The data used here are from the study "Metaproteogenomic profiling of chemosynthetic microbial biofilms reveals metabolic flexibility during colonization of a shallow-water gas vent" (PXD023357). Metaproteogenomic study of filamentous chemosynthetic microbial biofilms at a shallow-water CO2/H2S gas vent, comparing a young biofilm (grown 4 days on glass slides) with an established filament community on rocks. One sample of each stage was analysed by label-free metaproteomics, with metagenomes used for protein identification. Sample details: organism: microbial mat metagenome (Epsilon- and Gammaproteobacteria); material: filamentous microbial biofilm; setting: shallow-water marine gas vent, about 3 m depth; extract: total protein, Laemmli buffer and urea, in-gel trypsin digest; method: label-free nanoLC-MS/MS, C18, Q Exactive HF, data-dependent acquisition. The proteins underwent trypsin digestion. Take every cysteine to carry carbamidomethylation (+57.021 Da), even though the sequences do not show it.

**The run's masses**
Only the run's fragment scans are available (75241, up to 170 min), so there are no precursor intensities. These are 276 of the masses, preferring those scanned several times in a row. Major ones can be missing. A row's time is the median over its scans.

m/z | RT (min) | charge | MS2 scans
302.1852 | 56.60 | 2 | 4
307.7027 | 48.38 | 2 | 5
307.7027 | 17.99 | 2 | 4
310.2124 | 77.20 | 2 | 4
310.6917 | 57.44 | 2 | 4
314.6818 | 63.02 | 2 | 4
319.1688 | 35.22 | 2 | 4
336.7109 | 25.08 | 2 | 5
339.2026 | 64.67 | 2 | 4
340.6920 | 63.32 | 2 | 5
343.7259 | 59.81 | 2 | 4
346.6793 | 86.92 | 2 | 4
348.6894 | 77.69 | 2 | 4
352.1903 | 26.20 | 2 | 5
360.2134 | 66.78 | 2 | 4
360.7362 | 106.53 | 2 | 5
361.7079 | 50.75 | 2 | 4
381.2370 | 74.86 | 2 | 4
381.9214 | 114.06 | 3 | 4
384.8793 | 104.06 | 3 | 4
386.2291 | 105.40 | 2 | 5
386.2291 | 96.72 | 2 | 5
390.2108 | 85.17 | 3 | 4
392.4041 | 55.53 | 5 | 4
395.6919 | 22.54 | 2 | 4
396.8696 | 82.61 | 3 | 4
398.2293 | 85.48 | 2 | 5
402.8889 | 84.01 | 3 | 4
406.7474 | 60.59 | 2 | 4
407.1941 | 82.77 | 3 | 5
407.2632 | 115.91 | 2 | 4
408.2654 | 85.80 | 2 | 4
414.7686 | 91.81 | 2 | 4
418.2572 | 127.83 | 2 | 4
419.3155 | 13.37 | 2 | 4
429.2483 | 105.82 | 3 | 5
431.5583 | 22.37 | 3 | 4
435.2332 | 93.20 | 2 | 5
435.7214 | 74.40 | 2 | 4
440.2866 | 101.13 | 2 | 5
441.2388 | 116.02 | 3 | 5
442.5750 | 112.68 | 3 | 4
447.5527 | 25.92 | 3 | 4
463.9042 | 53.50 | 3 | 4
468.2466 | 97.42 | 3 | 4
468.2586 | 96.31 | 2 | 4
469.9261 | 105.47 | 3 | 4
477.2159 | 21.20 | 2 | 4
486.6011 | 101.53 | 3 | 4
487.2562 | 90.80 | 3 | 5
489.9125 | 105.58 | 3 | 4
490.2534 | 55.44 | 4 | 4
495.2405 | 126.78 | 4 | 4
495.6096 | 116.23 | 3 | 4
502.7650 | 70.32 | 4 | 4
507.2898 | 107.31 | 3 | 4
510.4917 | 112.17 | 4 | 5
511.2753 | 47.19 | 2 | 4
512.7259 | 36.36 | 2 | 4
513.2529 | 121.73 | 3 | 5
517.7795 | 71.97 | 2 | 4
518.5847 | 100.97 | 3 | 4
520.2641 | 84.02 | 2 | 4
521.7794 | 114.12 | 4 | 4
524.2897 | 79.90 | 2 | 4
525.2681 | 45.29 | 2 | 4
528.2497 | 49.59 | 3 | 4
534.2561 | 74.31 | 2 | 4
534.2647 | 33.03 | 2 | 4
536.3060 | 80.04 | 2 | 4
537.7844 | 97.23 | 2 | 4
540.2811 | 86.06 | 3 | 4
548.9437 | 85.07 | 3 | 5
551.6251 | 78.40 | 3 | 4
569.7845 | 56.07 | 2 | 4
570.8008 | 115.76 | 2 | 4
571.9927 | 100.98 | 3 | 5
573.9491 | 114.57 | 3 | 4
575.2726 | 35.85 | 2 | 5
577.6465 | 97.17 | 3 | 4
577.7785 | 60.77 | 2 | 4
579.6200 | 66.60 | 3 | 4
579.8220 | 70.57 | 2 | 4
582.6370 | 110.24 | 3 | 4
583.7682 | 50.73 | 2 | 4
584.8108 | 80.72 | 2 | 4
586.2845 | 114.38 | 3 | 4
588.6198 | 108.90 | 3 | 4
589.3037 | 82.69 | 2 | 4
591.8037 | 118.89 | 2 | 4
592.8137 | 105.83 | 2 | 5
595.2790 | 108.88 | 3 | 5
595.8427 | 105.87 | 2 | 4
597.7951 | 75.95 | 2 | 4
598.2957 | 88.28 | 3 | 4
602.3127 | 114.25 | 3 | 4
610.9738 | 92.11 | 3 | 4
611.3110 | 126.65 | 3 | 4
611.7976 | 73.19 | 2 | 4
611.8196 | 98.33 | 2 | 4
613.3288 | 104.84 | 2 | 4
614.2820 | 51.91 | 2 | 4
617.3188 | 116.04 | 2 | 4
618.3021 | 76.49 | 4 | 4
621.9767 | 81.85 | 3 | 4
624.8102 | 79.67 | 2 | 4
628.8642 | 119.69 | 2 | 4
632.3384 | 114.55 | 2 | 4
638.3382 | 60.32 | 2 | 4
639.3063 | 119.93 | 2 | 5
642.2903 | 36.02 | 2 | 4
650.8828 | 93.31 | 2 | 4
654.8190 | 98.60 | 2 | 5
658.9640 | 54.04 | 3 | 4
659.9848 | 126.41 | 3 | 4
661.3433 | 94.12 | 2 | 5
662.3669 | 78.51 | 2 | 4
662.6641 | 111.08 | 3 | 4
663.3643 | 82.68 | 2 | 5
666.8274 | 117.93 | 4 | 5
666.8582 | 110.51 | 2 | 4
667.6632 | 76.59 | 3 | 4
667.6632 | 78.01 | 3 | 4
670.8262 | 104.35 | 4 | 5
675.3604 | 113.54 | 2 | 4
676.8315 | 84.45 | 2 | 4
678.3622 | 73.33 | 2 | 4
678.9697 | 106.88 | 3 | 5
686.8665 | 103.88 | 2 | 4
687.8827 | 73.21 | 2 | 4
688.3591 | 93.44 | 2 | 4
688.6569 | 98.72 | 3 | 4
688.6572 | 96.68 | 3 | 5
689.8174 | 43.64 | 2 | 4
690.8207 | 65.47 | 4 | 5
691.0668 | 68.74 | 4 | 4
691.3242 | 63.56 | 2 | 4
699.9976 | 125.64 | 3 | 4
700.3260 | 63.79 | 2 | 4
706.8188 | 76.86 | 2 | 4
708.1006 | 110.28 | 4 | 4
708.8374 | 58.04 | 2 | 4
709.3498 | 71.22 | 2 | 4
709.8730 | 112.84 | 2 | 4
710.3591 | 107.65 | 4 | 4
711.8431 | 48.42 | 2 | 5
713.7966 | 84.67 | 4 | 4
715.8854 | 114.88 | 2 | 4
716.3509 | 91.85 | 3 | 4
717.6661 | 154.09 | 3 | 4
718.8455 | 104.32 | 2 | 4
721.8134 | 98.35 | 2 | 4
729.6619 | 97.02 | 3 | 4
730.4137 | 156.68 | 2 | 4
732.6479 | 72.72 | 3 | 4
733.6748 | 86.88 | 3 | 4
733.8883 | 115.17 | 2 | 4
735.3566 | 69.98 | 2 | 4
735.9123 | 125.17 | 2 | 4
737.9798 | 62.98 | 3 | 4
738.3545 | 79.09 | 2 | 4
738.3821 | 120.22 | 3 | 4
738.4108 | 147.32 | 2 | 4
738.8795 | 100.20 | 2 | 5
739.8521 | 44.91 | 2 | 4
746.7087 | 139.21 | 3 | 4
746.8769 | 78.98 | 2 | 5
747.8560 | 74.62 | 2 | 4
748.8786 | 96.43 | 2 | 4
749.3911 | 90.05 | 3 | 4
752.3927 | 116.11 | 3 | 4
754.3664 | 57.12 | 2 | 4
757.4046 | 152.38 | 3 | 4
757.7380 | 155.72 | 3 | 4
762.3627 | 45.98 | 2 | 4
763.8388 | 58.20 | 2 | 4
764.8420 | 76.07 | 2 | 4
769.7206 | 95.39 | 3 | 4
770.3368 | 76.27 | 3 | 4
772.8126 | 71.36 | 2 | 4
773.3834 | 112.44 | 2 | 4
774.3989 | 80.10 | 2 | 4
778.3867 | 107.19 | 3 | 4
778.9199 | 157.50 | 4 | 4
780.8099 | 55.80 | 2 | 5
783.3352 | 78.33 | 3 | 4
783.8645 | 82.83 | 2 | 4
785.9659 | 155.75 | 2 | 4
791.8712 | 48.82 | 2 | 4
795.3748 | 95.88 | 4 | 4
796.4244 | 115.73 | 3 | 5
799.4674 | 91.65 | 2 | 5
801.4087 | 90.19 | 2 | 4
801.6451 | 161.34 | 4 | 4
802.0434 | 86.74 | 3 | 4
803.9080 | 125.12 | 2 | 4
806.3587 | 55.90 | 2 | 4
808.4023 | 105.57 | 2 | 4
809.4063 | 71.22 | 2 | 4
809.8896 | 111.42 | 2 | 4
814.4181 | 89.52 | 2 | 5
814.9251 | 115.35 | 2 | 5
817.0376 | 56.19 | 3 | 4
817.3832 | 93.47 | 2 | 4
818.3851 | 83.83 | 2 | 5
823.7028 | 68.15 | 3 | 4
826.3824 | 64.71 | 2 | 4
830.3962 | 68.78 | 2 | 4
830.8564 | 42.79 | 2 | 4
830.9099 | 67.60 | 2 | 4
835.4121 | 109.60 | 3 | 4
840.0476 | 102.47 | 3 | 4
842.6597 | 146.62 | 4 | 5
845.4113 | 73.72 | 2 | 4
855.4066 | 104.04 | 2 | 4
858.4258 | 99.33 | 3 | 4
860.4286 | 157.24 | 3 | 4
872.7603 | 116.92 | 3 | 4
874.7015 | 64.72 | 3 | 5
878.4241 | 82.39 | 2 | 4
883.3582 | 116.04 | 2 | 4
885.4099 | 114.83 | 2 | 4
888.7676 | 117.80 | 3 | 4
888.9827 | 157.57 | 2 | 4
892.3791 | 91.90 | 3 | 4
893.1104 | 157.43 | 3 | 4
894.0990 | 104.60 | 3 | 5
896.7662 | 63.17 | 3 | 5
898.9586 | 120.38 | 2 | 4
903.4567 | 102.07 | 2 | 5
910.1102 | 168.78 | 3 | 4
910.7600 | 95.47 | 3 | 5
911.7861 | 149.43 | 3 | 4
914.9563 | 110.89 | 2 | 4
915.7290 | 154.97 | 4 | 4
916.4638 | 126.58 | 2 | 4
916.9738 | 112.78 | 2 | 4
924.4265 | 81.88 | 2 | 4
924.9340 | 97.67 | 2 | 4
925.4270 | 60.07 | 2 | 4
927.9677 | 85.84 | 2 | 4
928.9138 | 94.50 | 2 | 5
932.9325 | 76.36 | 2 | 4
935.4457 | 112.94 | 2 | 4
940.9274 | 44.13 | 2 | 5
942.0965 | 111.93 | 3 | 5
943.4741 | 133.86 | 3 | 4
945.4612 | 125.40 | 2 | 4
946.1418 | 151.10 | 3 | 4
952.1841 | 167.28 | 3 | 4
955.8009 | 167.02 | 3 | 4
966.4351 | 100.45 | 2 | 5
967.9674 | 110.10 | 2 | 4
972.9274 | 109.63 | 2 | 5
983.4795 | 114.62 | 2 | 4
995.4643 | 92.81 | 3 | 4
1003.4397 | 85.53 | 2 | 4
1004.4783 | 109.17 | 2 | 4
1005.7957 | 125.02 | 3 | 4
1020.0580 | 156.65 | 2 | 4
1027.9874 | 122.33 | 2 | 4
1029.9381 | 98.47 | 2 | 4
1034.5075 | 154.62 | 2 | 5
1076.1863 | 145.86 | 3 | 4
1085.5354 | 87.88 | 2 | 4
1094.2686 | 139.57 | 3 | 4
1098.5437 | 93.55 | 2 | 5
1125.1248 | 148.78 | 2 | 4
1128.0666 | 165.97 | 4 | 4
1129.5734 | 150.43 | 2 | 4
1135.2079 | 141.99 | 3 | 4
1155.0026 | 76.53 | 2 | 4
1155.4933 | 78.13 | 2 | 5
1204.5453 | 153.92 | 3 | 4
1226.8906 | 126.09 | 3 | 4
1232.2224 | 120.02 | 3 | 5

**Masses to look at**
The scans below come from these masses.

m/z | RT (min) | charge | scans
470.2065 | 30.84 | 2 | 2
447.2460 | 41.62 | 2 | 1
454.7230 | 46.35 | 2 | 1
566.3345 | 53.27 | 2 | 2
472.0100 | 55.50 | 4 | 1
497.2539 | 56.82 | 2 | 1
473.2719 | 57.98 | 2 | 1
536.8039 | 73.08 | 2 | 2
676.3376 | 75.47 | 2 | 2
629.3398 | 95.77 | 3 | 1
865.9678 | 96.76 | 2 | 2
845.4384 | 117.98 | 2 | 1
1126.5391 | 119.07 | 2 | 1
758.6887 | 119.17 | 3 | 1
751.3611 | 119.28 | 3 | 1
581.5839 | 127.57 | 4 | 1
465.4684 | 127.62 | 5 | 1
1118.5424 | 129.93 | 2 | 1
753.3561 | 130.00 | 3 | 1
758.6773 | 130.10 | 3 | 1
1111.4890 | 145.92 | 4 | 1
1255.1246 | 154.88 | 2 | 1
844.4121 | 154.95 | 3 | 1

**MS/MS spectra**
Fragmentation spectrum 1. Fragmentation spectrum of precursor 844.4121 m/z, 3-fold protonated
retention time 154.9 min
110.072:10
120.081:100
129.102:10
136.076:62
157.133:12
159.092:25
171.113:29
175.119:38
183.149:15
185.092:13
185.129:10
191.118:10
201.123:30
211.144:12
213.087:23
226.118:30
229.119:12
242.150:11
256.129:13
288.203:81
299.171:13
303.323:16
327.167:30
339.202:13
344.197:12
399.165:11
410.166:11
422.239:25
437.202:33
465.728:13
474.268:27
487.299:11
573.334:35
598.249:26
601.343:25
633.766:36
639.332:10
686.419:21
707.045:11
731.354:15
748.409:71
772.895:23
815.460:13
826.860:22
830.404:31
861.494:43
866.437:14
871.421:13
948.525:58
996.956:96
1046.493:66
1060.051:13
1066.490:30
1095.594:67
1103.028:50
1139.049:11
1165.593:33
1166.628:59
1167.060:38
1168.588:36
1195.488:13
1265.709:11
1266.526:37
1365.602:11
Best match: TPGALVSMDDGEAVAFSIFNLQAR plus a sodium ion in place of a proton (+21.982 Da), site not determined
How sure: 90%
Ion assignments: [(120.081, "F immonium"), (157.133, "int AL-CO"), (171.113, "a2"), (175.119, "y1"), (185.129, "int AL"), (201.123, "int SI"), (226.118, "int PGA"), (242.150, "int LQ"), (256.129, "b3"), (299.171, "a4"), (327.167, "b4"), (339.202, "int PGAL"), (422.239, "b5-H2O"), (487.299, "y4"), (601.343, "y5"), (748.409, "y6"), (772.895, "y14 2+"), (830.404, "y15 2+"), (861.494, "y7"), (948.525, "y8"), (996.956, "y18 2+"), (1046.493, "y19 2+"), (1095.594, "y9"), (1103.028, "y20 2+"), (1166.628, "y10"), (1167.060, "y22 2+"), (1195.488, "b12"), (1265.709, "y11"), (1266.526, "b13"), (1365.602, "b14")]

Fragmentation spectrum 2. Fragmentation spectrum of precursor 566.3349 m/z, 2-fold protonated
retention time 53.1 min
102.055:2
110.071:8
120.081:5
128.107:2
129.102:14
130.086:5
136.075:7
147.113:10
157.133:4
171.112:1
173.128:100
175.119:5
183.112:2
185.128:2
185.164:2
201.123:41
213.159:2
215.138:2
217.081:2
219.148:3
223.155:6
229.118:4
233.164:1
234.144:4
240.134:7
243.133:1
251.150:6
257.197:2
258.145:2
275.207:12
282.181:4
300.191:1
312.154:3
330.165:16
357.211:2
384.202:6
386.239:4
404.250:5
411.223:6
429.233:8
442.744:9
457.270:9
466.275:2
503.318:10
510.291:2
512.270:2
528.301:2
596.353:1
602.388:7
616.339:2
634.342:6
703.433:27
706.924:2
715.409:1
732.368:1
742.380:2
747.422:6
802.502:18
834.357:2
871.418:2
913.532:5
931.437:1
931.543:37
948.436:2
Best match: TVEVTVVEKK
How sure: 99%
Ion assignments: [(102.055, "E immonium"), (129.102, "y1-H2O"), (130.086, "y1-NH3"), (147.113, "y1"), (173.128, "a2"), (183.112, "b2-H2O"), (201.123, "b2"), (229.118, "int VE"), (240.134, "int EK-H2O"), (257.197, "y2-H2O"), (258.145, "int EK"), (275.207, "y2"), (282.181, "int VTV-H2O"), (300.191, "int VTV"), (312.154, "b3-H2O"), (330.165, "b3"), (357.211, "int VEK"), (386.239, "y3-H2O"), (404.250, "y3"), (411.223, "b4-H2O"), (429.233, "b4"), (457.270, "y8-H2O 2+"), (466.275, "y8 2+"), (503.318, "y4"), (512.270, "b5-H2O"), (602.388, "y5"), (703.433, "y6"), (802.502, "y7"), (913.532, "y8-H2O"), (931.543, "y8")]

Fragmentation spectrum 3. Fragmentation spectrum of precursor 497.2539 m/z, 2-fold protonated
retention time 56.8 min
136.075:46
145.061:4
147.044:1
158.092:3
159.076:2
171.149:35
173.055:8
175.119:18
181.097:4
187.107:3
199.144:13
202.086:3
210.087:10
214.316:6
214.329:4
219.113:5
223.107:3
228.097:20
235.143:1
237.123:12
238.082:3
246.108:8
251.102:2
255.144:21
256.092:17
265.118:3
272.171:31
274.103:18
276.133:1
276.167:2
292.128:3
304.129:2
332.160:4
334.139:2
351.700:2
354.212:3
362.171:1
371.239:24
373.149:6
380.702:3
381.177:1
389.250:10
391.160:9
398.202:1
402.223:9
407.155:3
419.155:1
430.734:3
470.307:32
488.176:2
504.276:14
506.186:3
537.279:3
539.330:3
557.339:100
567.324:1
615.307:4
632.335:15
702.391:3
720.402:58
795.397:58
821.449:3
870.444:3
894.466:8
Best match: DGTYSVVPR
How sure: 99%
Ion assignments: [(136.075, "Y immonium"), (145.061, "a2"), (158.092, "y1-NH3"), (159.076, "int GT"), (171.149, "int VV-CO"), (173.055, "b2"), (175.119, "y1"), (187.107, "int SV"), (199.144, "int VV"), (223.107, "int YS-CO"), (237.123, "int TY-CO"), (246.108, "a3"), (251.102, "int YS"), (255.144, "y2-NH3"), (256.092, "b3-H2O"), (265.118, "int TY"), (272.171, "y2"), (274.103, "b3"), (351.700, "y6-H2O 2+"), (354.212, "y3-NH3"), (371.239, "y3"), (402.223, "y7-H2O 2+"), (419.155, "b4-H2O"), (430.734, "y8-H2O 2+"), (470.307, "y4"), (506.186, "b5-H2O"), (539.330, "y5-H2O"), (557.339, "y5"), (702.391, "y6-H2O"), (720.402, "y6"), (821.449, "y7")]

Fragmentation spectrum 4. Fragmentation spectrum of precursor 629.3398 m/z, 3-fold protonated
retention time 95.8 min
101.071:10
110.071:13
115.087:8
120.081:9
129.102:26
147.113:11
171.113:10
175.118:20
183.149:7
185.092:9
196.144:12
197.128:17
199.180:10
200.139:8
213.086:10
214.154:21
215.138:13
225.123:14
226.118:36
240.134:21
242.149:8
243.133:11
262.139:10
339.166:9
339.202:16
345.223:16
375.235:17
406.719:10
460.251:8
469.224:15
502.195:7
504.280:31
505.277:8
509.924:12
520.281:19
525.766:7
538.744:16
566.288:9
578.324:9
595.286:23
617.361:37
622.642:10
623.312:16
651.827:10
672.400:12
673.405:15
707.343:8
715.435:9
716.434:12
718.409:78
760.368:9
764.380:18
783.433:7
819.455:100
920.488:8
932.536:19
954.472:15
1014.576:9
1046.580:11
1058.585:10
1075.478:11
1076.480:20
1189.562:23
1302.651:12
Best match: (pyro)-QKM(ox)DKPLNITTIETVR
How sure: 99%
Ion assignments: [(101.071, "Q immonium"), (175.118, "y1"), (240.134, "b2"), (375.235, "y3"), (469.224, "b8-NH3 2+"), (502.195, "b4"), (504.280, "y4"), (525.766, "b9-NH3 2+"), (566.288, "b5-CH4SO"), (617.361, "y5"), (718.409, "y6"), (819.455, "y7"), (932.536, "y8"), (954.472, "b8"), (1046.580, "y9")]

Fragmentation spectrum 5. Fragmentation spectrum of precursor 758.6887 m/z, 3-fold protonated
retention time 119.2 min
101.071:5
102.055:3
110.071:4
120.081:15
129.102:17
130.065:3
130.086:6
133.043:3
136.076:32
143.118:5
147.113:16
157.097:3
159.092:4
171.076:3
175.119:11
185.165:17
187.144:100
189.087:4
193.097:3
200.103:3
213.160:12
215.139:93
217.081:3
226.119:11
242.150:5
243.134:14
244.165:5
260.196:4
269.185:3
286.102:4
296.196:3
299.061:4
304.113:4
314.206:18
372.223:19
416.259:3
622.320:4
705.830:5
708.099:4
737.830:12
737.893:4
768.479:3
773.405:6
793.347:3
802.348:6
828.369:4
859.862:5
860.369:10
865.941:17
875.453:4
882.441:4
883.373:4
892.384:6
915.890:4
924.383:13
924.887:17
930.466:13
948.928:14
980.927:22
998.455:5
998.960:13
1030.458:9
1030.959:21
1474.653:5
Best match: TLVLEDEPETNELM(ox)CTTLK, carrying a sodium ion in place of a proton (+21.982 Da) at an undetermined site
How sure: 90%
Ion assignments: [(102.055, "E immonium"), (129.102, "y1-H2O"), (130.086, "y1-NH3"), (133.043, "C(cam) immonium"), (147.113, "y1"), (185.165, "int LV-CO"), (187.144, "a2"), (213.160, "int LV"), (215.139, "b2"), (243.134, "int LE"), (260.196, "y2"), (296.196, "b3-H2O"), (314.206, "b3"), (622.320, "y5"), (705.830, "y12-CH4SO 2+"), (737.830, "y12 2+"), (793.347, "y13-H2O 2+"), (802.348, "y13 2+"), (859.862, "y14 2+"), (860.369, "y14 2+ isotope"), (882.441, "y7"), (892.384, "y15-CH4SO 2+"), (924.383, "y15 2+"), (924.887, "y15 2+ isotope"), (948.928, "y16-CH4SO 2+"), (980.927, "y16 2+"), (998.455, "y17-CH4SO 2+"), (1030.458, "y17 2+"), (1030.959, "y17 2+ isotope"), (1474.653, "y12")]

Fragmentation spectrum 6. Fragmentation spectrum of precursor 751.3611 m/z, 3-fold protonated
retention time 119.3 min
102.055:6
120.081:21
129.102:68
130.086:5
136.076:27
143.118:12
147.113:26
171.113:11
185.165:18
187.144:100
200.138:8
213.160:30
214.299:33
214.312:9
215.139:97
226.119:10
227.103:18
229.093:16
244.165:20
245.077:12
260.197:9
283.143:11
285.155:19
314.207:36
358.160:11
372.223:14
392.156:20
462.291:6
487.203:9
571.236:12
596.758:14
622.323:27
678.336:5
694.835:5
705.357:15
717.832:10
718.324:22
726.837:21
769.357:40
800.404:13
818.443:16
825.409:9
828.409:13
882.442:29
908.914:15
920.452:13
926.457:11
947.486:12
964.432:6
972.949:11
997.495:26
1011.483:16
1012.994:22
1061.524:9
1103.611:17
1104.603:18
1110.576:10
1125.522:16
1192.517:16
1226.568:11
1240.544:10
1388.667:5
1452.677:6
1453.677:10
Relative to scan 5, the neutral mass is about 21.98 Da lighter. The peaks in common include scan 5's b2, b3, y1, y2, y5 and y7. Shifted by that mass, divided by the ion's charge: scan 5's y12 to 1452.677, y12 2+ to 726.837.
Best match: TLVLEDEPETNELM(ox)CTTLK
How sure: 99%
Ion assignments: [(102.055, "E immonium"), (129.102, "y1-H2O"), (130.086, "y1-NH3"), (147.113, "y1"), (185.165, "int LV-CO"), (187.144, "a2"), (213.160, "int LV"), (215.139, "b2"), (227.103, "int EP"), (245.077, "int ED"), (260.197, "y2"), (314.207, "b3"), (358.160, "int LED"), (462.291, "y4"), (487.203, "int LEDE"), (571.236, "int PETNE"), (622.323, "y5"), (694.835, "y12-CH4SO 2+"), (705.357, "y6-CH4SO"), (717.832, "y12-H2O 2+"), (718.324, "y12-NH3 2+"), (726.837, "y12 2+"), (769.357, "y6"), (800.404, "b7"), (818.443, "y7-CH4SO"), (882.442, "y7"), (947.486, "y8-CH4SO"), (1011.483, "y8"), (1061.524, "y9-CH4SO"), (1125.522, "y9"), (1226.568, "y10"), (1388.667, "y12-CH4SO"), (1452.677, "y12"), (1453.677, "y12 isotope")]

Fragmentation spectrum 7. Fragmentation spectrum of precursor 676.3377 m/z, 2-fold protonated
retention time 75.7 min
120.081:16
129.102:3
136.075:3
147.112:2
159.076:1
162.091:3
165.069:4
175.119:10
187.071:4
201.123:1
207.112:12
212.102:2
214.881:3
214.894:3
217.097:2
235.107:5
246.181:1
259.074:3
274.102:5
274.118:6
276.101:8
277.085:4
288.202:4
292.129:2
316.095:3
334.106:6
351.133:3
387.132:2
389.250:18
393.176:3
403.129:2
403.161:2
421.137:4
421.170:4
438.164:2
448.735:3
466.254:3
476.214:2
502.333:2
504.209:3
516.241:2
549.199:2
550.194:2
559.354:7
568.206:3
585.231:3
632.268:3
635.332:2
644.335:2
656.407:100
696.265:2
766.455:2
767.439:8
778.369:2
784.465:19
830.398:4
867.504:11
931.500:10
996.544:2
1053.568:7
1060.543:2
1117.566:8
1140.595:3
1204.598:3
Best match: FSGEM(ox)QPGITLR
How sure: 99%
Ion assignments: [(120.081, "F immonium"), (159.076, "int GE-CO"), (175.119, "y1"), (187.071, "int GE"), (207.112, "a2"), (217.097, "b2-H2O"), (235.107, "b2"), (259.074, "int EM(ox)-H2O"), (274.102, "int SGE"), (274.118, "b3-H2O"), (276.101, "int M(ox)Q"), (277.085, "int EM(ox)"), (288.202, "y2"), (292.129, "b3"), (316.095, "int GEM(ox)-H2O"), (334.106, "int GEM(ox)"), (389.250, "y3"), (393.176, "a4"), (403.161, "b4-H2O"), (421.137, "int SGEM(ox)"), (421.170, "b4"), (466.254, "y8 2+"), (502.333, "y4"), (504.209, "b5-CH4SO"), (550.194, "b5-H2O"), (559.354, "y5"), (568.206, "b5"), (632.268, "b6-CH4SO"), (644.335, "prec-CH4SO 2+"), (656.407, "y6"), (696.265, "b6"), (766.455, "y7-H2O"), (767.439, "y7-NH3"), (784.465, "y7"), (867.504, "y8-CH4SO"), (931.500, "y8"), (996.544, "y9-CH4SO"), (1053.568, "y10-CH4SO"), (1060.543, "y9"), (1117.566, "y10"), (1140.595, "y11-CH4SO"), (1204.598, "y11")]

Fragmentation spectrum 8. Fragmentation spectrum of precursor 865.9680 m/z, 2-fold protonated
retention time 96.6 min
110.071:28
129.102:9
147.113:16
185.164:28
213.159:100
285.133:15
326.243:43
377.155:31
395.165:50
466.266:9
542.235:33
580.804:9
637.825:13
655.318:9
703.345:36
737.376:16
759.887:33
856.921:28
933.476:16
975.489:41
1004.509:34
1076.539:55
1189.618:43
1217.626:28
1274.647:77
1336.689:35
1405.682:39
Best match: LVIMGGGVAGHTTATFAK
How sure: 99%
Ion assignments: [(110.071, "H immonium"), (129.102, "y1-H2O"), (147.113, "y1"), (185.164, "a2"), (213.159, "b2"), (326.243, "b3"), (466.266, "y4"), (580.804, "y12 2+"), (637.825, "y14 2+"), (703.345, "y15 2+"), (759.887, "y16 2+"), (933.476, "y9"), (1004.509, "y10"), (1217.626, "y13"), (1274.647, "y14"), (1405.682, "y15")]
Looks chimeric with: EQHFITGAQAMAEAVK (2+, m/z 865.93): b3 395.165, b4 542.235, b5 655.318, y10 975.489, y11 1076.539, y12 1189.618, y13 1336.689

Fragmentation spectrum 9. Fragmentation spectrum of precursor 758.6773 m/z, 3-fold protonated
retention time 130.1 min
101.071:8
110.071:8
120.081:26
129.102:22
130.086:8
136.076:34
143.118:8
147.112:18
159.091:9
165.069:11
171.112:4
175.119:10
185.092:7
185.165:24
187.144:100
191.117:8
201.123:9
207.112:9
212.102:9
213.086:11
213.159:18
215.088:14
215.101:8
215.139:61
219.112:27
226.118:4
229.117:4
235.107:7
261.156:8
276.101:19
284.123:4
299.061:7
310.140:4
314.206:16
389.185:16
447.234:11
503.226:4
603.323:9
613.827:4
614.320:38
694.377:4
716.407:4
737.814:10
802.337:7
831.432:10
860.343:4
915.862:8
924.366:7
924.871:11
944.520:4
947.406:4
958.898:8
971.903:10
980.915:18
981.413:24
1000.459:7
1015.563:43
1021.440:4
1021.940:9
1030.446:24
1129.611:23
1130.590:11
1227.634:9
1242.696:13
Best match: TLVLEDEPETNELMCTTLK and a calcium ion in place of two protons (+37.947 Da), position not fixed by the fragments
How sure: 40%
Lower-ranked matches: anything else (60%)
Ion assignments: [(129.102, "y1-H2O"), (130.086, "y1-NH3"), (147.112, "y1"), (187.144, "a2"), (215.139, "b2"), (314.206, "b3"), (737.814, "y12 2+"), (802.337, "y13 2+"), (915.862, "y15-NH3 2+"), (924.366, "y15 2+"), (924.871, "y15 2+ isotope"), (971.903, "y16-H2O 2+"), (980.915, "y16 2+"), (981.413, "y16 2+ isotope"), (1021.440, "y17-H2O 2+"), (1021.940, "y17-NH3 2+"), (1030.446, "y17 2+")]

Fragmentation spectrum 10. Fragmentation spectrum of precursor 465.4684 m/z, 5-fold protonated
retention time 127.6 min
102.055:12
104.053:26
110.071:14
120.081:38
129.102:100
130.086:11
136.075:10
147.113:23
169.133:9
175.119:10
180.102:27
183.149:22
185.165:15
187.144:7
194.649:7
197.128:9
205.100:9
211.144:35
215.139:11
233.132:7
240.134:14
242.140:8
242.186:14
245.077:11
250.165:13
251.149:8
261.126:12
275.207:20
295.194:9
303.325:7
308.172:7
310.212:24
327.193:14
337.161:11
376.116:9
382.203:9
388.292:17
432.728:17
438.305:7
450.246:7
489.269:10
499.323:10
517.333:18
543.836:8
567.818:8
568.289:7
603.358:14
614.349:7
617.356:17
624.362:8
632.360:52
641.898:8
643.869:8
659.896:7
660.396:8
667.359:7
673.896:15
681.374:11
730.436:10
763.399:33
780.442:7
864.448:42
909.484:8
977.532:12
Best match: LM(ox)IHGLVEKPIVLTMDELKK
How sure: 99%
Ion assignments: [(102.055, "E immonium"), (104.053, "M immonium"), (110.071, "H immonium"), (129.102, "y1-H2O"), (130.086, "y1-NH3"), (147.113, "y1"), (183.149, "int PI-CO"), (187.144, "int LT-CO"), (194.649, "y3 2+"), (197.128, "b2-CH4SO"), (211.144, "int PI"), (215.139, "int LT"), (233.132, "a2"), (242.186, "int LK"), (245.077, "int DE"), (250.165, "y4-H2O 2+"), (251.149, "int IH"), (261.126, "b2"), (275.207, "y2"), (308.172, "y5-NH3 2+"), (310.212, "b3-CH4SO"), (376.116, "int MDE"), (382.203, "y6 2+"), (388.292, "y3"), (432.728, "y7 2+"), (438.305, "int KPIV"), (489.269, "y8 2+"), (499.323, "y4-H2O"), (517.333, "y4"), (567.818, "b10 2+"), (568.289, "b5"), (614.349, "y5-H2O"), (624.362, "b11 2+"), (632.360, "y5"), (643.869, "y11 2+"), (673.896, "b12 2+"), (681.374, "b6"), (730.436, "b13 2+"), (763.399, "y6"), (780.442, "b7"), (864.448, "y7"), (909.484, "b8"), (977.532, "y8")]

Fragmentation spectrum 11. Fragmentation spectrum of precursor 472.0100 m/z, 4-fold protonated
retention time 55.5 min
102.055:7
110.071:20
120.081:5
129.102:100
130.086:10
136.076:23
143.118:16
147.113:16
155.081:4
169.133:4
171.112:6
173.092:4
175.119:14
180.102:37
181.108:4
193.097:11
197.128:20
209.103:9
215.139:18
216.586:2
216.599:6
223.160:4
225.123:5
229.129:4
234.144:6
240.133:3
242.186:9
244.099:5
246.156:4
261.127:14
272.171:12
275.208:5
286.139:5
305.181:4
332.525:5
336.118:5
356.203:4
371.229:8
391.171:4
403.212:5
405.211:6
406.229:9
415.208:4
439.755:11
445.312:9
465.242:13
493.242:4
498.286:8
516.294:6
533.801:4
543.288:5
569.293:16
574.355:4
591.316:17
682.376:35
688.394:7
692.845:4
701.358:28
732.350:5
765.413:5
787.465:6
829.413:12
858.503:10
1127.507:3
Best match: LKELGYDAHAVNEGLKK
How sure: 99%
Ion assignments: [(102.055, "E immonium"), (110.071, "H immonium"), (129.102, "y1-H2O"), (130.086, "y1-NH3"), (136.076, "Y immonium"), (147.113, "y1"), (223.160, "y4 2+"), (234.144, "b4-NH3 2+"), (242.186, "b2"), (275.208, "y2"), (332.525, "y9 3+"), (336.118, "int GYD"), (356.203, "y10 3+"), (371.229, "b3"), (445.312, "y4"), (498.286, "y9 2+"), (533.801, "y10 2+"), (574.355, "y5"), (591.316, "y11 2+"), (688.394, "y6"), (692.845, "y13-NH3 2+"), (701.358, "y13 2+"), (787.465, "y7"), (858.503, "y8")]

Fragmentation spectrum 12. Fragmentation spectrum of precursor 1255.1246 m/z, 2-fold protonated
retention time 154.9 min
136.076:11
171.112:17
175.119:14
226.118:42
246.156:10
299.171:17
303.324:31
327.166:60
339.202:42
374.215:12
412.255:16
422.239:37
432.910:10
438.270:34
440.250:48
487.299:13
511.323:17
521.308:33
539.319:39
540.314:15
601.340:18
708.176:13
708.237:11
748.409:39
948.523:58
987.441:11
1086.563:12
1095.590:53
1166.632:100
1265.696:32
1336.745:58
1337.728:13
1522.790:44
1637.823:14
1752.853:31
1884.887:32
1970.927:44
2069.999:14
Compared with scan 1, this peptide measures about 21.98 Da lighter. Shared peaks include scan 1's y1, y4, y5, y6, y8, y9, y10 and y11.
Best match: TPGALVSMDDGEAVAFSIFNLQAR
How sure: 99%
Ion assignments: [(171.112, "a2"), (175.119, "y1"), (226.118, "int PGA"), (246.156, "y2"), (299.171, "a4"), (327.166, "b4"), (339.202, "int PGAL"), (374.215, "y3"), (412.255, "a5"), (422.239, "b5-H2O"), (438.270, "int PGALV"), (440.250, "b5"), (487.299, "y4"), (511.323, "a6"), (521.308, "b6-H2O"), (539.319, "b6"), (601.340, "y5"), (748.409, "y6"), (948.523, "y8"), (987.441, "b10"), (1095.590, "y9"), (1166.632, "y10"), (1265.696, "y11"), (1336.745, "y12"), (1522.790, "y14"), (1637.823, "y15"), (1752.853, "y16"), (1970.927, "y18"), (2069.999, "y19")]

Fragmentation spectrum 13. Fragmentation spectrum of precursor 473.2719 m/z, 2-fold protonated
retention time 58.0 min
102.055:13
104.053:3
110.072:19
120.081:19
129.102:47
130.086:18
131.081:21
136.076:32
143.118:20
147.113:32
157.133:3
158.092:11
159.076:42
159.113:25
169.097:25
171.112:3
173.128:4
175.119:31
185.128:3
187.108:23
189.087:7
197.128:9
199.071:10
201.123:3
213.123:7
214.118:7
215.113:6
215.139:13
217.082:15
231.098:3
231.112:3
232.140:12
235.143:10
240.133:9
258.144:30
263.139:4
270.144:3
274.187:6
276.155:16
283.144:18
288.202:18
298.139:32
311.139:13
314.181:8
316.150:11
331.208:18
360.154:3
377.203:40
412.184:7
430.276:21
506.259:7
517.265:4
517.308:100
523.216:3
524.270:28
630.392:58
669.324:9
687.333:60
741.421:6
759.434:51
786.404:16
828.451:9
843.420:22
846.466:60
Best match: VSEISVVGR
How sure: 99%
Ion assignments: [(102.055, "E immonium"), (158.092, "y1-NH3"), (159.113, "a2"), (169.097, "b2-H2O"), (173.128, "int IS-CO"), (175.119, "y1"), (187.108, "b2"), (189.087, "int SE-CO"), (199.071, "int SE-H2O"), (201.123, "int IS"), (215.113, "y2-NH3"), (217.082, "int SE"), (232.140, "y2"), (298.139, "b3-H2O"), (314.181, "y3-NH3"), (316.150, "b3"), (331.208, "y3"), (430.276, "y4"), (517.308, "y5"), (630.392, "y6"), (741.421, "y7-H2O"), (759.434, "y7"), (828.451, "y8-H2O"), (846.466, "y8")]

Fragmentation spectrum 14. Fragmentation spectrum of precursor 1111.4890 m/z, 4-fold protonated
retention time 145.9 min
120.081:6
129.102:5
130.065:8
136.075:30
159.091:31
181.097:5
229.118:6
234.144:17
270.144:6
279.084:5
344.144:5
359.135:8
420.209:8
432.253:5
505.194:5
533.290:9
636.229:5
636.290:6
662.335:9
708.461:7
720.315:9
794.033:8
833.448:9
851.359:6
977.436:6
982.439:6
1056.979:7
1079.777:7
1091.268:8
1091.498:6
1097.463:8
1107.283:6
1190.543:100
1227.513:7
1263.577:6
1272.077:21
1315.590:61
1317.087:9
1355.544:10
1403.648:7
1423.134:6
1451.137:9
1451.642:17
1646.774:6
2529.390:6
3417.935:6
Best match: LDDTAGFMM(ox)VEEWGDVSYPTAFGMEDKSPEEEAVELADSK at M+1
How sure: 90%
Ion assignments: [(120.081, "F immonium"), (129.102, "y1-H2O"), (136.075, "Y immonium"), (159.091, "W immonium"), (229.118, "b2"), (234.144, "y2"), (270.144, "int PTA"), (279.084, "int MM(ox)"), (344.144, "b3"), (359.135, "int WGD"), (420.209, "y4"), (505.194, "int M(ox)VEE"), (533.290, "y5"), (636.290, "y17 3+"), (662.335, "y6"), (720.315, "b7"), (794.033, "y22 3+"), (851.359, "b8"), (982.439, "y18 2+"), (1091.498, "y20 2+"), (1097.463, "b10"), (1190.543, "y22 2+"), (1272.077, "y23 2+"), (1315.590, "y24 2+"), (1355.544, "b12"), (1403.648, "y13"), (1451.137, "y27 2+"), (1451.642, "y27 2+ isotope"), (1646.774, "y15")]

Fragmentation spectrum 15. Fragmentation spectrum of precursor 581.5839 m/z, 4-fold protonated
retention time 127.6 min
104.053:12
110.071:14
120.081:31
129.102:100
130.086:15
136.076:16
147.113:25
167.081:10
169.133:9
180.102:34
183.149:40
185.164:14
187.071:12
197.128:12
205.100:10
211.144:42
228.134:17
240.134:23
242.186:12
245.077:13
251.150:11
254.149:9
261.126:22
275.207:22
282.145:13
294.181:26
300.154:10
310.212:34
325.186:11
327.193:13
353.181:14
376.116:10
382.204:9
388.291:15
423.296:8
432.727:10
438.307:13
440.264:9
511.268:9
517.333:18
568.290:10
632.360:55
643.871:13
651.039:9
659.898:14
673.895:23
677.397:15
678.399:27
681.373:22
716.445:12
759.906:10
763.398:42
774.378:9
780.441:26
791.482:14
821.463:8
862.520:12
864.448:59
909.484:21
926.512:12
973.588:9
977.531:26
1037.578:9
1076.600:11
The same neutral mass as scan 10, at another charge and at about the same time. Shared peaks include that scan's y4, y5, y6, y6 2+, y7, y7 2+, y8 and y11 2+.
Best match: LM(ox)IHGLVEKPIVLTMDELKK
How sure: 99%
Ion assignments: [(104.053, "M immonium"), (110.071, "H immonium"), (129.102, "y1-H2O"), (130.086, "y1-NH3"), (147.113, "y1"), (183.149, "int PI-CO"), (197.128, "b2-CH4SO"), (211.144, "int PI"), (242.186, "int LK"), (245.077, "int DE"), (251.150, "int IH"), (261.126, "b2"), (275.207, "y2"), (310.212, "b3-CH4SO"), (376.116, "int MDE"), (382.204, "y6 2+"), (388.291, "y3"), (423.296, "int PIVL"), (432.727, "y7 2+"), (438.307, "int KPIV"), (511.268, "b4"), (517.333, "y4"), (568.290, "b5"), (632.360, "y5"), (643.871, "y11 2+"), (673.895, "b12 2+"), (681.373, "b6"), (716.445, "b7-CH4SO"), (763.398, "y6"), (780.441, "b7"), (864.448, "y7"), (909.484, "b8"), (977.531, "y8"), (1037.578, "b9"), (1076.600, "y9")]

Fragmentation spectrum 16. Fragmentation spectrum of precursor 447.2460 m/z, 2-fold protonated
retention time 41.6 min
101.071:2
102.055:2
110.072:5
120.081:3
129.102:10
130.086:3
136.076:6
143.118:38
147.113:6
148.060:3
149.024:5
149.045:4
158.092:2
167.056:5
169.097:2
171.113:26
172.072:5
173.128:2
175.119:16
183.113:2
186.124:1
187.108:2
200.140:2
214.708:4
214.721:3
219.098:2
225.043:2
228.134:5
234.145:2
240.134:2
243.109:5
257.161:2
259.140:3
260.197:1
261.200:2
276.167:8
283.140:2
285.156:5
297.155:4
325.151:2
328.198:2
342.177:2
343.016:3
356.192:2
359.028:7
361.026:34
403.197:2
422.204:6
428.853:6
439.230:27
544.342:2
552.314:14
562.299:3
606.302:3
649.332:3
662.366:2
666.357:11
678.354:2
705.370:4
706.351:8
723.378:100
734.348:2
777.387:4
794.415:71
Best match: VAGNIYTR
How sure: 99%
Ion assignments: [(136.076, "Y immonium"), (143.118, "a2"), (158.092, "y1-NH3"), (171.113, "b2"), (172.072, "int GN"), (175.119, "y1"), (200.140, "a3"), (228.134, "b3"), (243.109, "int AGN"), (259.140, "y2-NH3"), (276.167, "y2"), (285.156, "int GNI"), (325.151, "b4-NH3"), (342.177, "b4"), (356.192, "int AGNI"), (422.204, "y3-NH3"), (439.230, "y3"), (552.314, "y4"), (649.332, "y5-NH3"), (666.357, "y5"), (705.370, "y6-H2O"), (706.351, "y6-NH3"), (723.378, "y6"), (777.387, "y7-NH3"), (794.415, "y7")]

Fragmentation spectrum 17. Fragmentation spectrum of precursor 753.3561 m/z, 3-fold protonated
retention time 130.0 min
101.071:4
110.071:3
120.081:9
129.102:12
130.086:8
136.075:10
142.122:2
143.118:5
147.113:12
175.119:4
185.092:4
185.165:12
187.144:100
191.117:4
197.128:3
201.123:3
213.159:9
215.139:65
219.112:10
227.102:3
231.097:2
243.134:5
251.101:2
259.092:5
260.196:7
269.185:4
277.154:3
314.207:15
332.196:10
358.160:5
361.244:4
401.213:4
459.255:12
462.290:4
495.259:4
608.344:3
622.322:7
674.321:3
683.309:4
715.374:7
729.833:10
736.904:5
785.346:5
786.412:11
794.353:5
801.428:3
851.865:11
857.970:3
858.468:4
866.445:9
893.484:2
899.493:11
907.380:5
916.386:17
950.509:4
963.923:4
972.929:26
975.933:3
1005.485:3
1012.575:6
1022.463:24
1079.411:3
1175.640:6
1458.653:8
Against scan 5, the neutral mass is about 16.00 Da lighter. The peaks in common include scan 5's b2, b3, y1, y2 and y5. Moved by the same mass, divided by the ion's charge: scan 5's y7 to 866.445, y12 to 1458.653, y12 2+ to 729.833, y13 2+ to 794.353, y14 2+ to 851.865.
Best match: TLVLEDEPETNELMCTTLK with a sodium ion in place of a proton (+21.982 Da) (unlocalised)
How sure: 90%
Ion assignments: [(129.102, "y1-H2O"), (130.086, "y1-NH3"), (147.113, "y1"), (185.165, "int LV-CO"), (187.144, "a2"), (197.128, "b2-H2O"), (213.159, "int LV"), (215.139, "b2"), (227.102, "int EP"), (243.134, "int LE"), (260.196, "y2"), (314.207, "b3"), (358.160, "int LED"), (361.244, "y3"), (462.290, "y4"), (622.322, "y5"), (729.833, "y12 2+"), (785.346, "y13-H2O 2+"), (794.353, "y13 2+"), (851.865, "y14 2+"), (866.445, "y7"), (907.380, "y15-H2O 2+"), (916.386, "y15 2+"), (963.923, "y16-H2O 2+"), (972.929, "y16 2+"), (1022.463, "y17 2+"), (1458.653, "y12")]

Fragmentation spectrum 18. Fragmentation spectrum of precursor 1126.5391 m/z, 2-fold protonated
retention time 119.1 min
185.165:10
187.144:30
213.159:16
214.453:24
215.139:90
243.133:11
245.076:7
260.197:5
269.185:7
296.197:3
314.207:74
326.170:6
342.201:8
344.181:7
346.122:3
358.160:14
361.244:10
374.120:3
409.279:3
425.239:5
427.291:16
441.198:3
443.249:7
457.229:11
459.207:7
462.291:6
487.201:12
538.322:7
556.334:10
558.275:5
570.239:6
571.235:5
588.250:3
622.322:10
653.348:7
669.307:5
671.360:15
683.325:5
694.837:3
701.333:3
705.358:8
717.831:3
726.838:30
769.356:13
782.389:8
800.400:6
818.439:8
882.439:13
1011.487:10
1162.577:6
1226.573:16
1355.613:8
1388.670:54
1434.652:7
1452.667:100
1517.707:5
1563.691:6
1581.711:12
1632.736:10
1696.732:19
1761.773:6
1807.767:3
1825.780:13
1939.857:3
The same neutral mass as scan 6, at another charge and at about the same time. The peaks in common include scan 6's y4, y5, y6, y7, y8, y10, y12 and y12 2+.
Best match: TLVLEDEPETNELM(ox)CTTLK
How sure: 99%
Ion assignments: [(185.165, "int LV-CO"), (187.144, "a2"), (213.159, "int LV"), (215.139, "b2"), (243.133, "int LE"), (245.076, "int ED"), (260.197, "y2"), (296.197, "b3-H2O"), (314.207, "b3"), (342.201, "int VLE"), (358.160, "int LED"), (361.244, "y3"), (374.120, "int EDE"), (409.279, "b4-H2O"), (427.291, "b4"), (457.229, "int VLED"), (462.291, "y4"), (487.201, "int LEDE"), (538.322, "b5-H2O"), (556.334, "b5"), (571.235, "int PETNE"), (622.322, "y5"), (653.348, "b6-H2O"), (669.307, "y11-H2O 2+"), (671.360, "b6"), (694.837, "y12-CH4SO 2+"), (705.358, "y6-CH4SO"), (717.831, "y12-H2O 2+"), (726.838, "y12 2+"), (769.356, "y6"), (782.389, "b7-H2O"), (800.400, "b7"), (818.439, "y7-CH4SO"), (882.439, "y7"), (1011.487, "y8"), (1162.577, "y10-CH4SO"), (1226.573, "y10"), (1355.613, "y11"), (1388.670, "y12-CH4SO"), (1434.652, "y12-H2O"), (1452.667, "y12"), (1517.707, "y13-CH4SO"), (1563.691, "y13-H2O"), (1581.711, "y13"), (1632.736, "y14-CH4SO"), (1696.732, "y14"), (1761.773, "y15-CH4SO"), (1807.767, "y15-H2O"), (1825.780, "y15")]

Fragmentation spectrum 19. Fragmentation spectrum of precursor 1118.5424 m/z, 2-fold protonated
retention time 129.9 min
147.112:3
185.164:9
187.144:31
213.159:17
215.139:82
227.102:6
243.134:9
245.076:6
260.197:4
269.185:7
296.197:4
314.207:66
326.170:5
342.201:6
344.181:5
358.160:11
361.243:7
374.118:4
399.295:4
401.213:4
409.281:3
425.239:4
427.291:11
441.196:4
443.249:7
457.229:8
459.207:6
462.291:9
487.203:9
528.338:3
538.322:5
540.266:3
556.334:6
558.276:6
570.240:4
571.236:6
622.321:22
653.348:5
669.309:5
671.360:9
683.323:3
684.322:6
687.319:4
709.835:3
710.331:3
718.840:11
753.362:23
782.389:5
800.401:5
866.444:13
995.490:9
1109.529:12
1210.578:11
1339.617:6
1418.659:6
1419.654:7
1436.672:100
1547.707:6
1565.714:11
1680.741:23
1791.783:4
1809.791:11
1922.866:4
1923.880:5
Compared with scan 6, the neutral mass is about 15.99 Da lighter. The peaks in common include scan 6's b2, b3, b7, y1, y2, y4 and y5. Shifted by that mass: that scan's y6 to 753.362, y7 to 866.444, y8 to 995.490, y9 to 1109.529, y10 to 1210.578.
Best match: TLVLEDEPETNELMCTTLK
How sure: 99%
Ion assignments: [(147.112, "y1"), (185.164, "int LV-CO"), (187.144, "a2"), (213.159, "int LV"), (215.139, "b2"), (227.102, "int EP"), (243.134, "int LE"), (245.076, "int ED"), (260.197, "y2"), (296.197, "b3-H2O"), (314.207, "b3"), (342.201, "int VLE"), (358.160, "int LED"), (361.243, "y3"), (374.118, "int EDE"), (399.295, "a4"), (409.281, "b4-H2O"), (427.291, "b4"), (457.229, "int VLED"), (462.291, "y4"), (487.203, "int LEDE"), (528.338, "a5"), (538.322, "b5-H2O"), (556.334, "b5"), (571.236, "int PETNE"), (622.321, "y5"), (653.348, "b6-H2O"), (671.360, "b6"), (684.322, "int PETNEL"), (709.835, "y12-H2O 2+"), (710.331, "y12-NH3 2+"), (718.840, "y12 2+"), (753.362, "y6"), (782.389, "b7-H2O"), (800.401, "b7"), (866.444, "y7"), (995.490, "y8"), (1109.529, "y9"), (1210.578, "y10"), (1339.617, "y11"), (1418.659, "y12-H2O"), (1419.654, "y12-NH3"), (1436.672, "y12"), (1547.707, "y13-H2O"), (1565.714, "y13"), (1680.741, "y14"), (1791.783, "y15-H2O"), (1809.791, "y15"), (1922.866, "y16"), (1923.880, "y16 isotope")]

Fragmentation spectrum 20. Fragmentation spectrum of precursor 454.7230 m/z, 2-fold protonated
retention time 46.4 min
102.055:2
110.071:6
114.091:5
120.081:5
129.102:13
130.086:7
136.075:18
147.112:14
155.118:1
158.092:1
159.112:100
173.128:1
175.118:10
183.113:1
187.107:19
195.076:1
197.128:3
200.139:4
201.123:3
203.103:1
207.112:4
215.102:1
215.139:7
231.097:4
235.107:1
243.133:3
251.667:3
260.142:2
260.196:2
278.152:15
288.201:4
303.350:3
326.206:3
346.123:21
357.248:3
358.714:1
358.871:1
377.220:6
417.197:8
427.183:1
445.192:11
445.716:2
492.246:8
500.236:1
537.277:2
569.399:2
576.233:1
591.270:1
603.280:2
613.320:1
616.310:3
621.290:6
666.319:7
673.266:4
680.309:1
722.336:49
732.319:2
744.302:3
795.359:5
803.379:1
Best match: SVTEDVMK
How sure: 90%
Ion assignments: [(102.055, "E immonium"), (129.102, "y1-H2O"), (130.086, "y1-NH3"), (147.112, "y1"), (159.112, "a2"), (173.128, "int VT-CO"), (183.113, "int VT-H2O"), (187.107, "b2"), (201.123, "int VT"), (203.103, "int TE-CO"), (215.102, "int DV"), (231.097, "int TE"), (260.142, "y2-H2O"), (278.152, "y2"), (346.123, "int TED"), (377.220, "y3"), (417.197, "b4"), (445.192, "int VTED"), (445.716, "prec-H2O 2+"), (492.246, "y4"), (603.280, "y5-H2O"), (621.290, "y5"), (722.336, "y6")]

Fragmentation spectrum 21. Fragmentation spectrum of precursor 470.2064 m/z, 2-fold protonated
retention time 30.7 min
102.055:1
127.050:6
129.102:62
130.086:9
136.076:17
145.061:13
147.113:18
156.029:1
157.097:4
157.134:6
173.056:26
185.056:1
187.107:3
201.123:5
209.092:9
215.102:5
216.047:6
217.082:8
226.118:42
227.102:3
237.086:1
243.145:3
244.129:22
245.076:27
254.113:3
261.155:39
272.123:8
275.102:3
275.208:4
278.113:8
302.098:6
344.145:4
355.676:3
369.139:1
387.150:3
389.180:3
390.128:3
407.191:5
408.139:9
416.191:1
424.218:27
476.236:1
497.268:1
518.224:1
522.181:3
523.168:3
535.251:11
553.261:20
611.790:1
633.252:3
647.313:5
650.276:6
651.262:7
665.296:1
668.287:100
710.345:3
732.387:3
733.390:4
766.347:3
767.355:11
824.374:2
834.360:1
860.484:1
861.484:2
Best match: DGVDEYNK
How sure: 99%
Ion assignments: [(102.055, "E immonium"), (129.102, "y1-H2O"), (130.086, "y1-NH3"), (136.076, "Y immonium"), (145.061, "a2"), (147.113, "y1"), (157.097, "int GV"), (173.056, "b2"), (187.107, "int VD-CO"), (215.102, "int VD"), (217.082, "int DE-CO"), (243.145, "y2-H2O"), (244.129, "a3"), (245.076, "int DE"), (254.113, "b3-H2O"), (261.155, "y2"), (272.123, "b3"), (278.113, "int YN"), (344.145, "int VDE"), (369.139, "b4-H2O"), (387.150, "b4"), (390.128, "int DEY-H2O"), (407.191, "y3-NH3"), (408.139, "int DEY"), (424.218, "y3"), (522.181, "int DEYN"), (535.251, "y4-H2O"), (553.261, "y4"), (650.276, "y5-H2O"), (651.262, "y5-NH3"), (668.287, "y5"), (767.355, "y6"), (824.374, "y7")]

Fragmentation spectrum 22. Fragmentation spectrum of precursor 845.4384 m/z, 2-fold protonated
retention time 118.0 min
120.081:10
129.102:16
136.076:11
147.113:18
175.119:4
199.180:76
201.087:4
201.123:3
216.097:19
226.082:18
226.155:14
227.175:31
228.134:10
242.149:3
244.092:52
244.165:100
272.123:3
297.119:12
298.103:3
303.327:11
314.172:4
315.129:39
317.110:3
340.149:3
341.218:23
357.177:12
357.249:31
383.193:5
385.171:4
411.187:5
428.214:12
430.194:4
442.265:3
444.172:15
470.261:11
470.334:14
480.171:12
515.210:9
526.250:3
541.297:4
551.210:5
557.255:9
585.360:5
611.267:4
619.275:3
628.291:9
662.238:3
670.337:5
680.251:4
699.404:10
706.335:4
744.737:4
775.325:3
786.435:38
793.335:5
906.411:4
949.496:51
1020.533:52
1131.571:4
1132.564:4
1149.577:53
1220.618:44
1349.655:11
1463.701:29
Best match: LINEAEAYSNDILPK
How sure: 99%
Ion assignments: [(129.102, "y1-H2O"), (136.076, "Y immonium"), (147.113, "y1"), (199.180, "a2"), (201.087, "int EA"), (216.097, "int NE-CO"), (226.082, "int NE-H2O"), (226.155, "y2-H2O"), (227.175, "b2"), (228.134, "int IN"), (244.092, "int NE"), (244.165, "y2"), (272.123, "int AEA"), (297.119, "int NEA-H2O"), (315.129, "int NEA"), (317.110, "int SND"), (341.218, "b3"), (357.177, "int INE"), (357.249, "y3"), (428.214, "int INEA"), (430.194, "int SNDI"), (442.265, "a4"), (444.172, "int NEAE"), (470.261, "b4"), (470.334, "y4"), (480.171, "int YSND"), (541.297, "b5"), (585.360, "y5"), (670.337, "b6"), (699.404, "y6"), (786.435, "y7"), (949.496, "y8"), (1020.533, "y9"), (1131.571, "y10-H2O"), (1149.577, "y10"), (1220.618, "y11"), (1349.655, "y12"), (1463.701, "y13")]

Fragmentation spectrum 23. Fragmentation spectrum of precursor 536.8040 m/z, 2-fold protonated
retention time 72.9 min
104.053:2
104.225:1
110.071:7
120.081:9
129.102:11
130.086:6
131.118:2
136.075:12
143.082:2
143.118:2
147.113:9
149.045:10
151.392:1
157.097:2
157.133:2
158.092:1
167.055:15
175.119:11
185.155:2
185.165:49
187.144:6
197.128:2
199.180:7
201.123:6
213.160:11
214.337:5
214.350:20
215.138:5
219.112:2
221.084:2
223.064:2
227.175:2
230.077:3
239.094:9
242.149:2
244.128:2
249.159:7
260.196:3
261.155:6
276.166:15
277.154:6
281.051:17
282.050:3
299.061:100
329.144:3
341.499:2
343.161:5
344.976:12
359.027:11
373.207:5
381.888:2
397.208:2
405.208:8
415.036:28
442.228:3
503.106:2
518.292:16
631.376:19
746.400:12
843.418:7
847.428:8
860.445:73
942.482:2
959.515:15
Best match: IVNDLIETR
How sure: 99%
Ion assignments: [(158.092, "y1-NH3"), (175.119, "y1"), (185.165, "a2"), (213.160, "b2"), (276.166, "y2"), (329.144, "int VND"), (343.161, "int NDL"), (405.208, "y3"), (442.228, "b4"), (518.292, "y4"), (631.376, "y5"), (746.400, "y6"), (843.418, "y7-NH3"), (860.445, "y7"), (942.482, "y8-NH3"), (959.515, "y8")]

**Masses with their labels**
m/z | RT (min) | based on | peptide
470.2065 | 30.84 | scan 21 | DGVDEYNK
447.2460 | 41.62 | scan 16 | VAGNIYTR
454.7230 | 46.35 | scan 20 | SVTEDVMK
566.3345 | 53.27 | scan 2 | TVEVTVVEKK
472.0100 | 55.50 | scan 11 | LKELGYDAHAVNEGLKK
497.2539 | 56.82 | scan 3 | DGTYSVVPR
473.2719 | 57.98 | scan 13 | VSEISVVGR
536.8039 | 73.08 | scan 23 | IVNDLIETR
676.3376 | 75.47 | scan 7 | FSGEM(ox)QPGITLR
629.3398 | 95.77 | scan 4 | (pyro)-QKM(ox)DKPLNITTIETVR
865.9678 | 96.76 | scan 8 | LVIMGGGVAGHTTATFAK
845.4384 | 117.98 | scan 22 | LINEAEAYSNDILPK
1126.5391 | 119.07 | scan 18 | TLVLEDEPETNELM(ox)CTTLK
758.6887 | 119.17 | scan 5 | TLVLEDEPETNELM(ox)CTTLK and a sodium ion in place of a proton (+21.982 Da), position not fixed by the fragments
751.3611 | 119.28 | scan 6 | TLVLEDEPETNELM(ox)CTTLK
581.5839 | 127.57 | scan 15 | LM(ox)IHGLVEKPIVLTMDELKK
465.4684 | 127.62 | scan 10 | LM(ox)IHGLVEKPIVLTMDELKK
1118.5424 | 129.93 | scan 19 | TLVLEDEPETNELMCTTLK
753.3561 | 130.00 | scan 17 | TLVLEDEPETNELMCTTLK plus a sodium ion in place of a proton (+21.982 Da), site not determined
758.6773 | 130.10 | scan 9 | TLVLEDEPETNELMCTTLK plus a calcium ion in place of two protons (+37.947 Da), site not determined (only a guess)
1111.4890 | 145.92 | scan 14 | LDDTAGFMM(ox)VEEWGDVSYPTAFGMEDKSPEEEAVELADSK at M+1
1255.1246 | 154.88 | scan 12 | TPGALVSMDDGEAVAFSIFNLQAR
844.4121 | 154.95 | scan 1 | TPGALVSMDDGEAVAFSIFNLQAR and a sodium ion in place of a proton (+21.982 Da), position not fixed by the fragments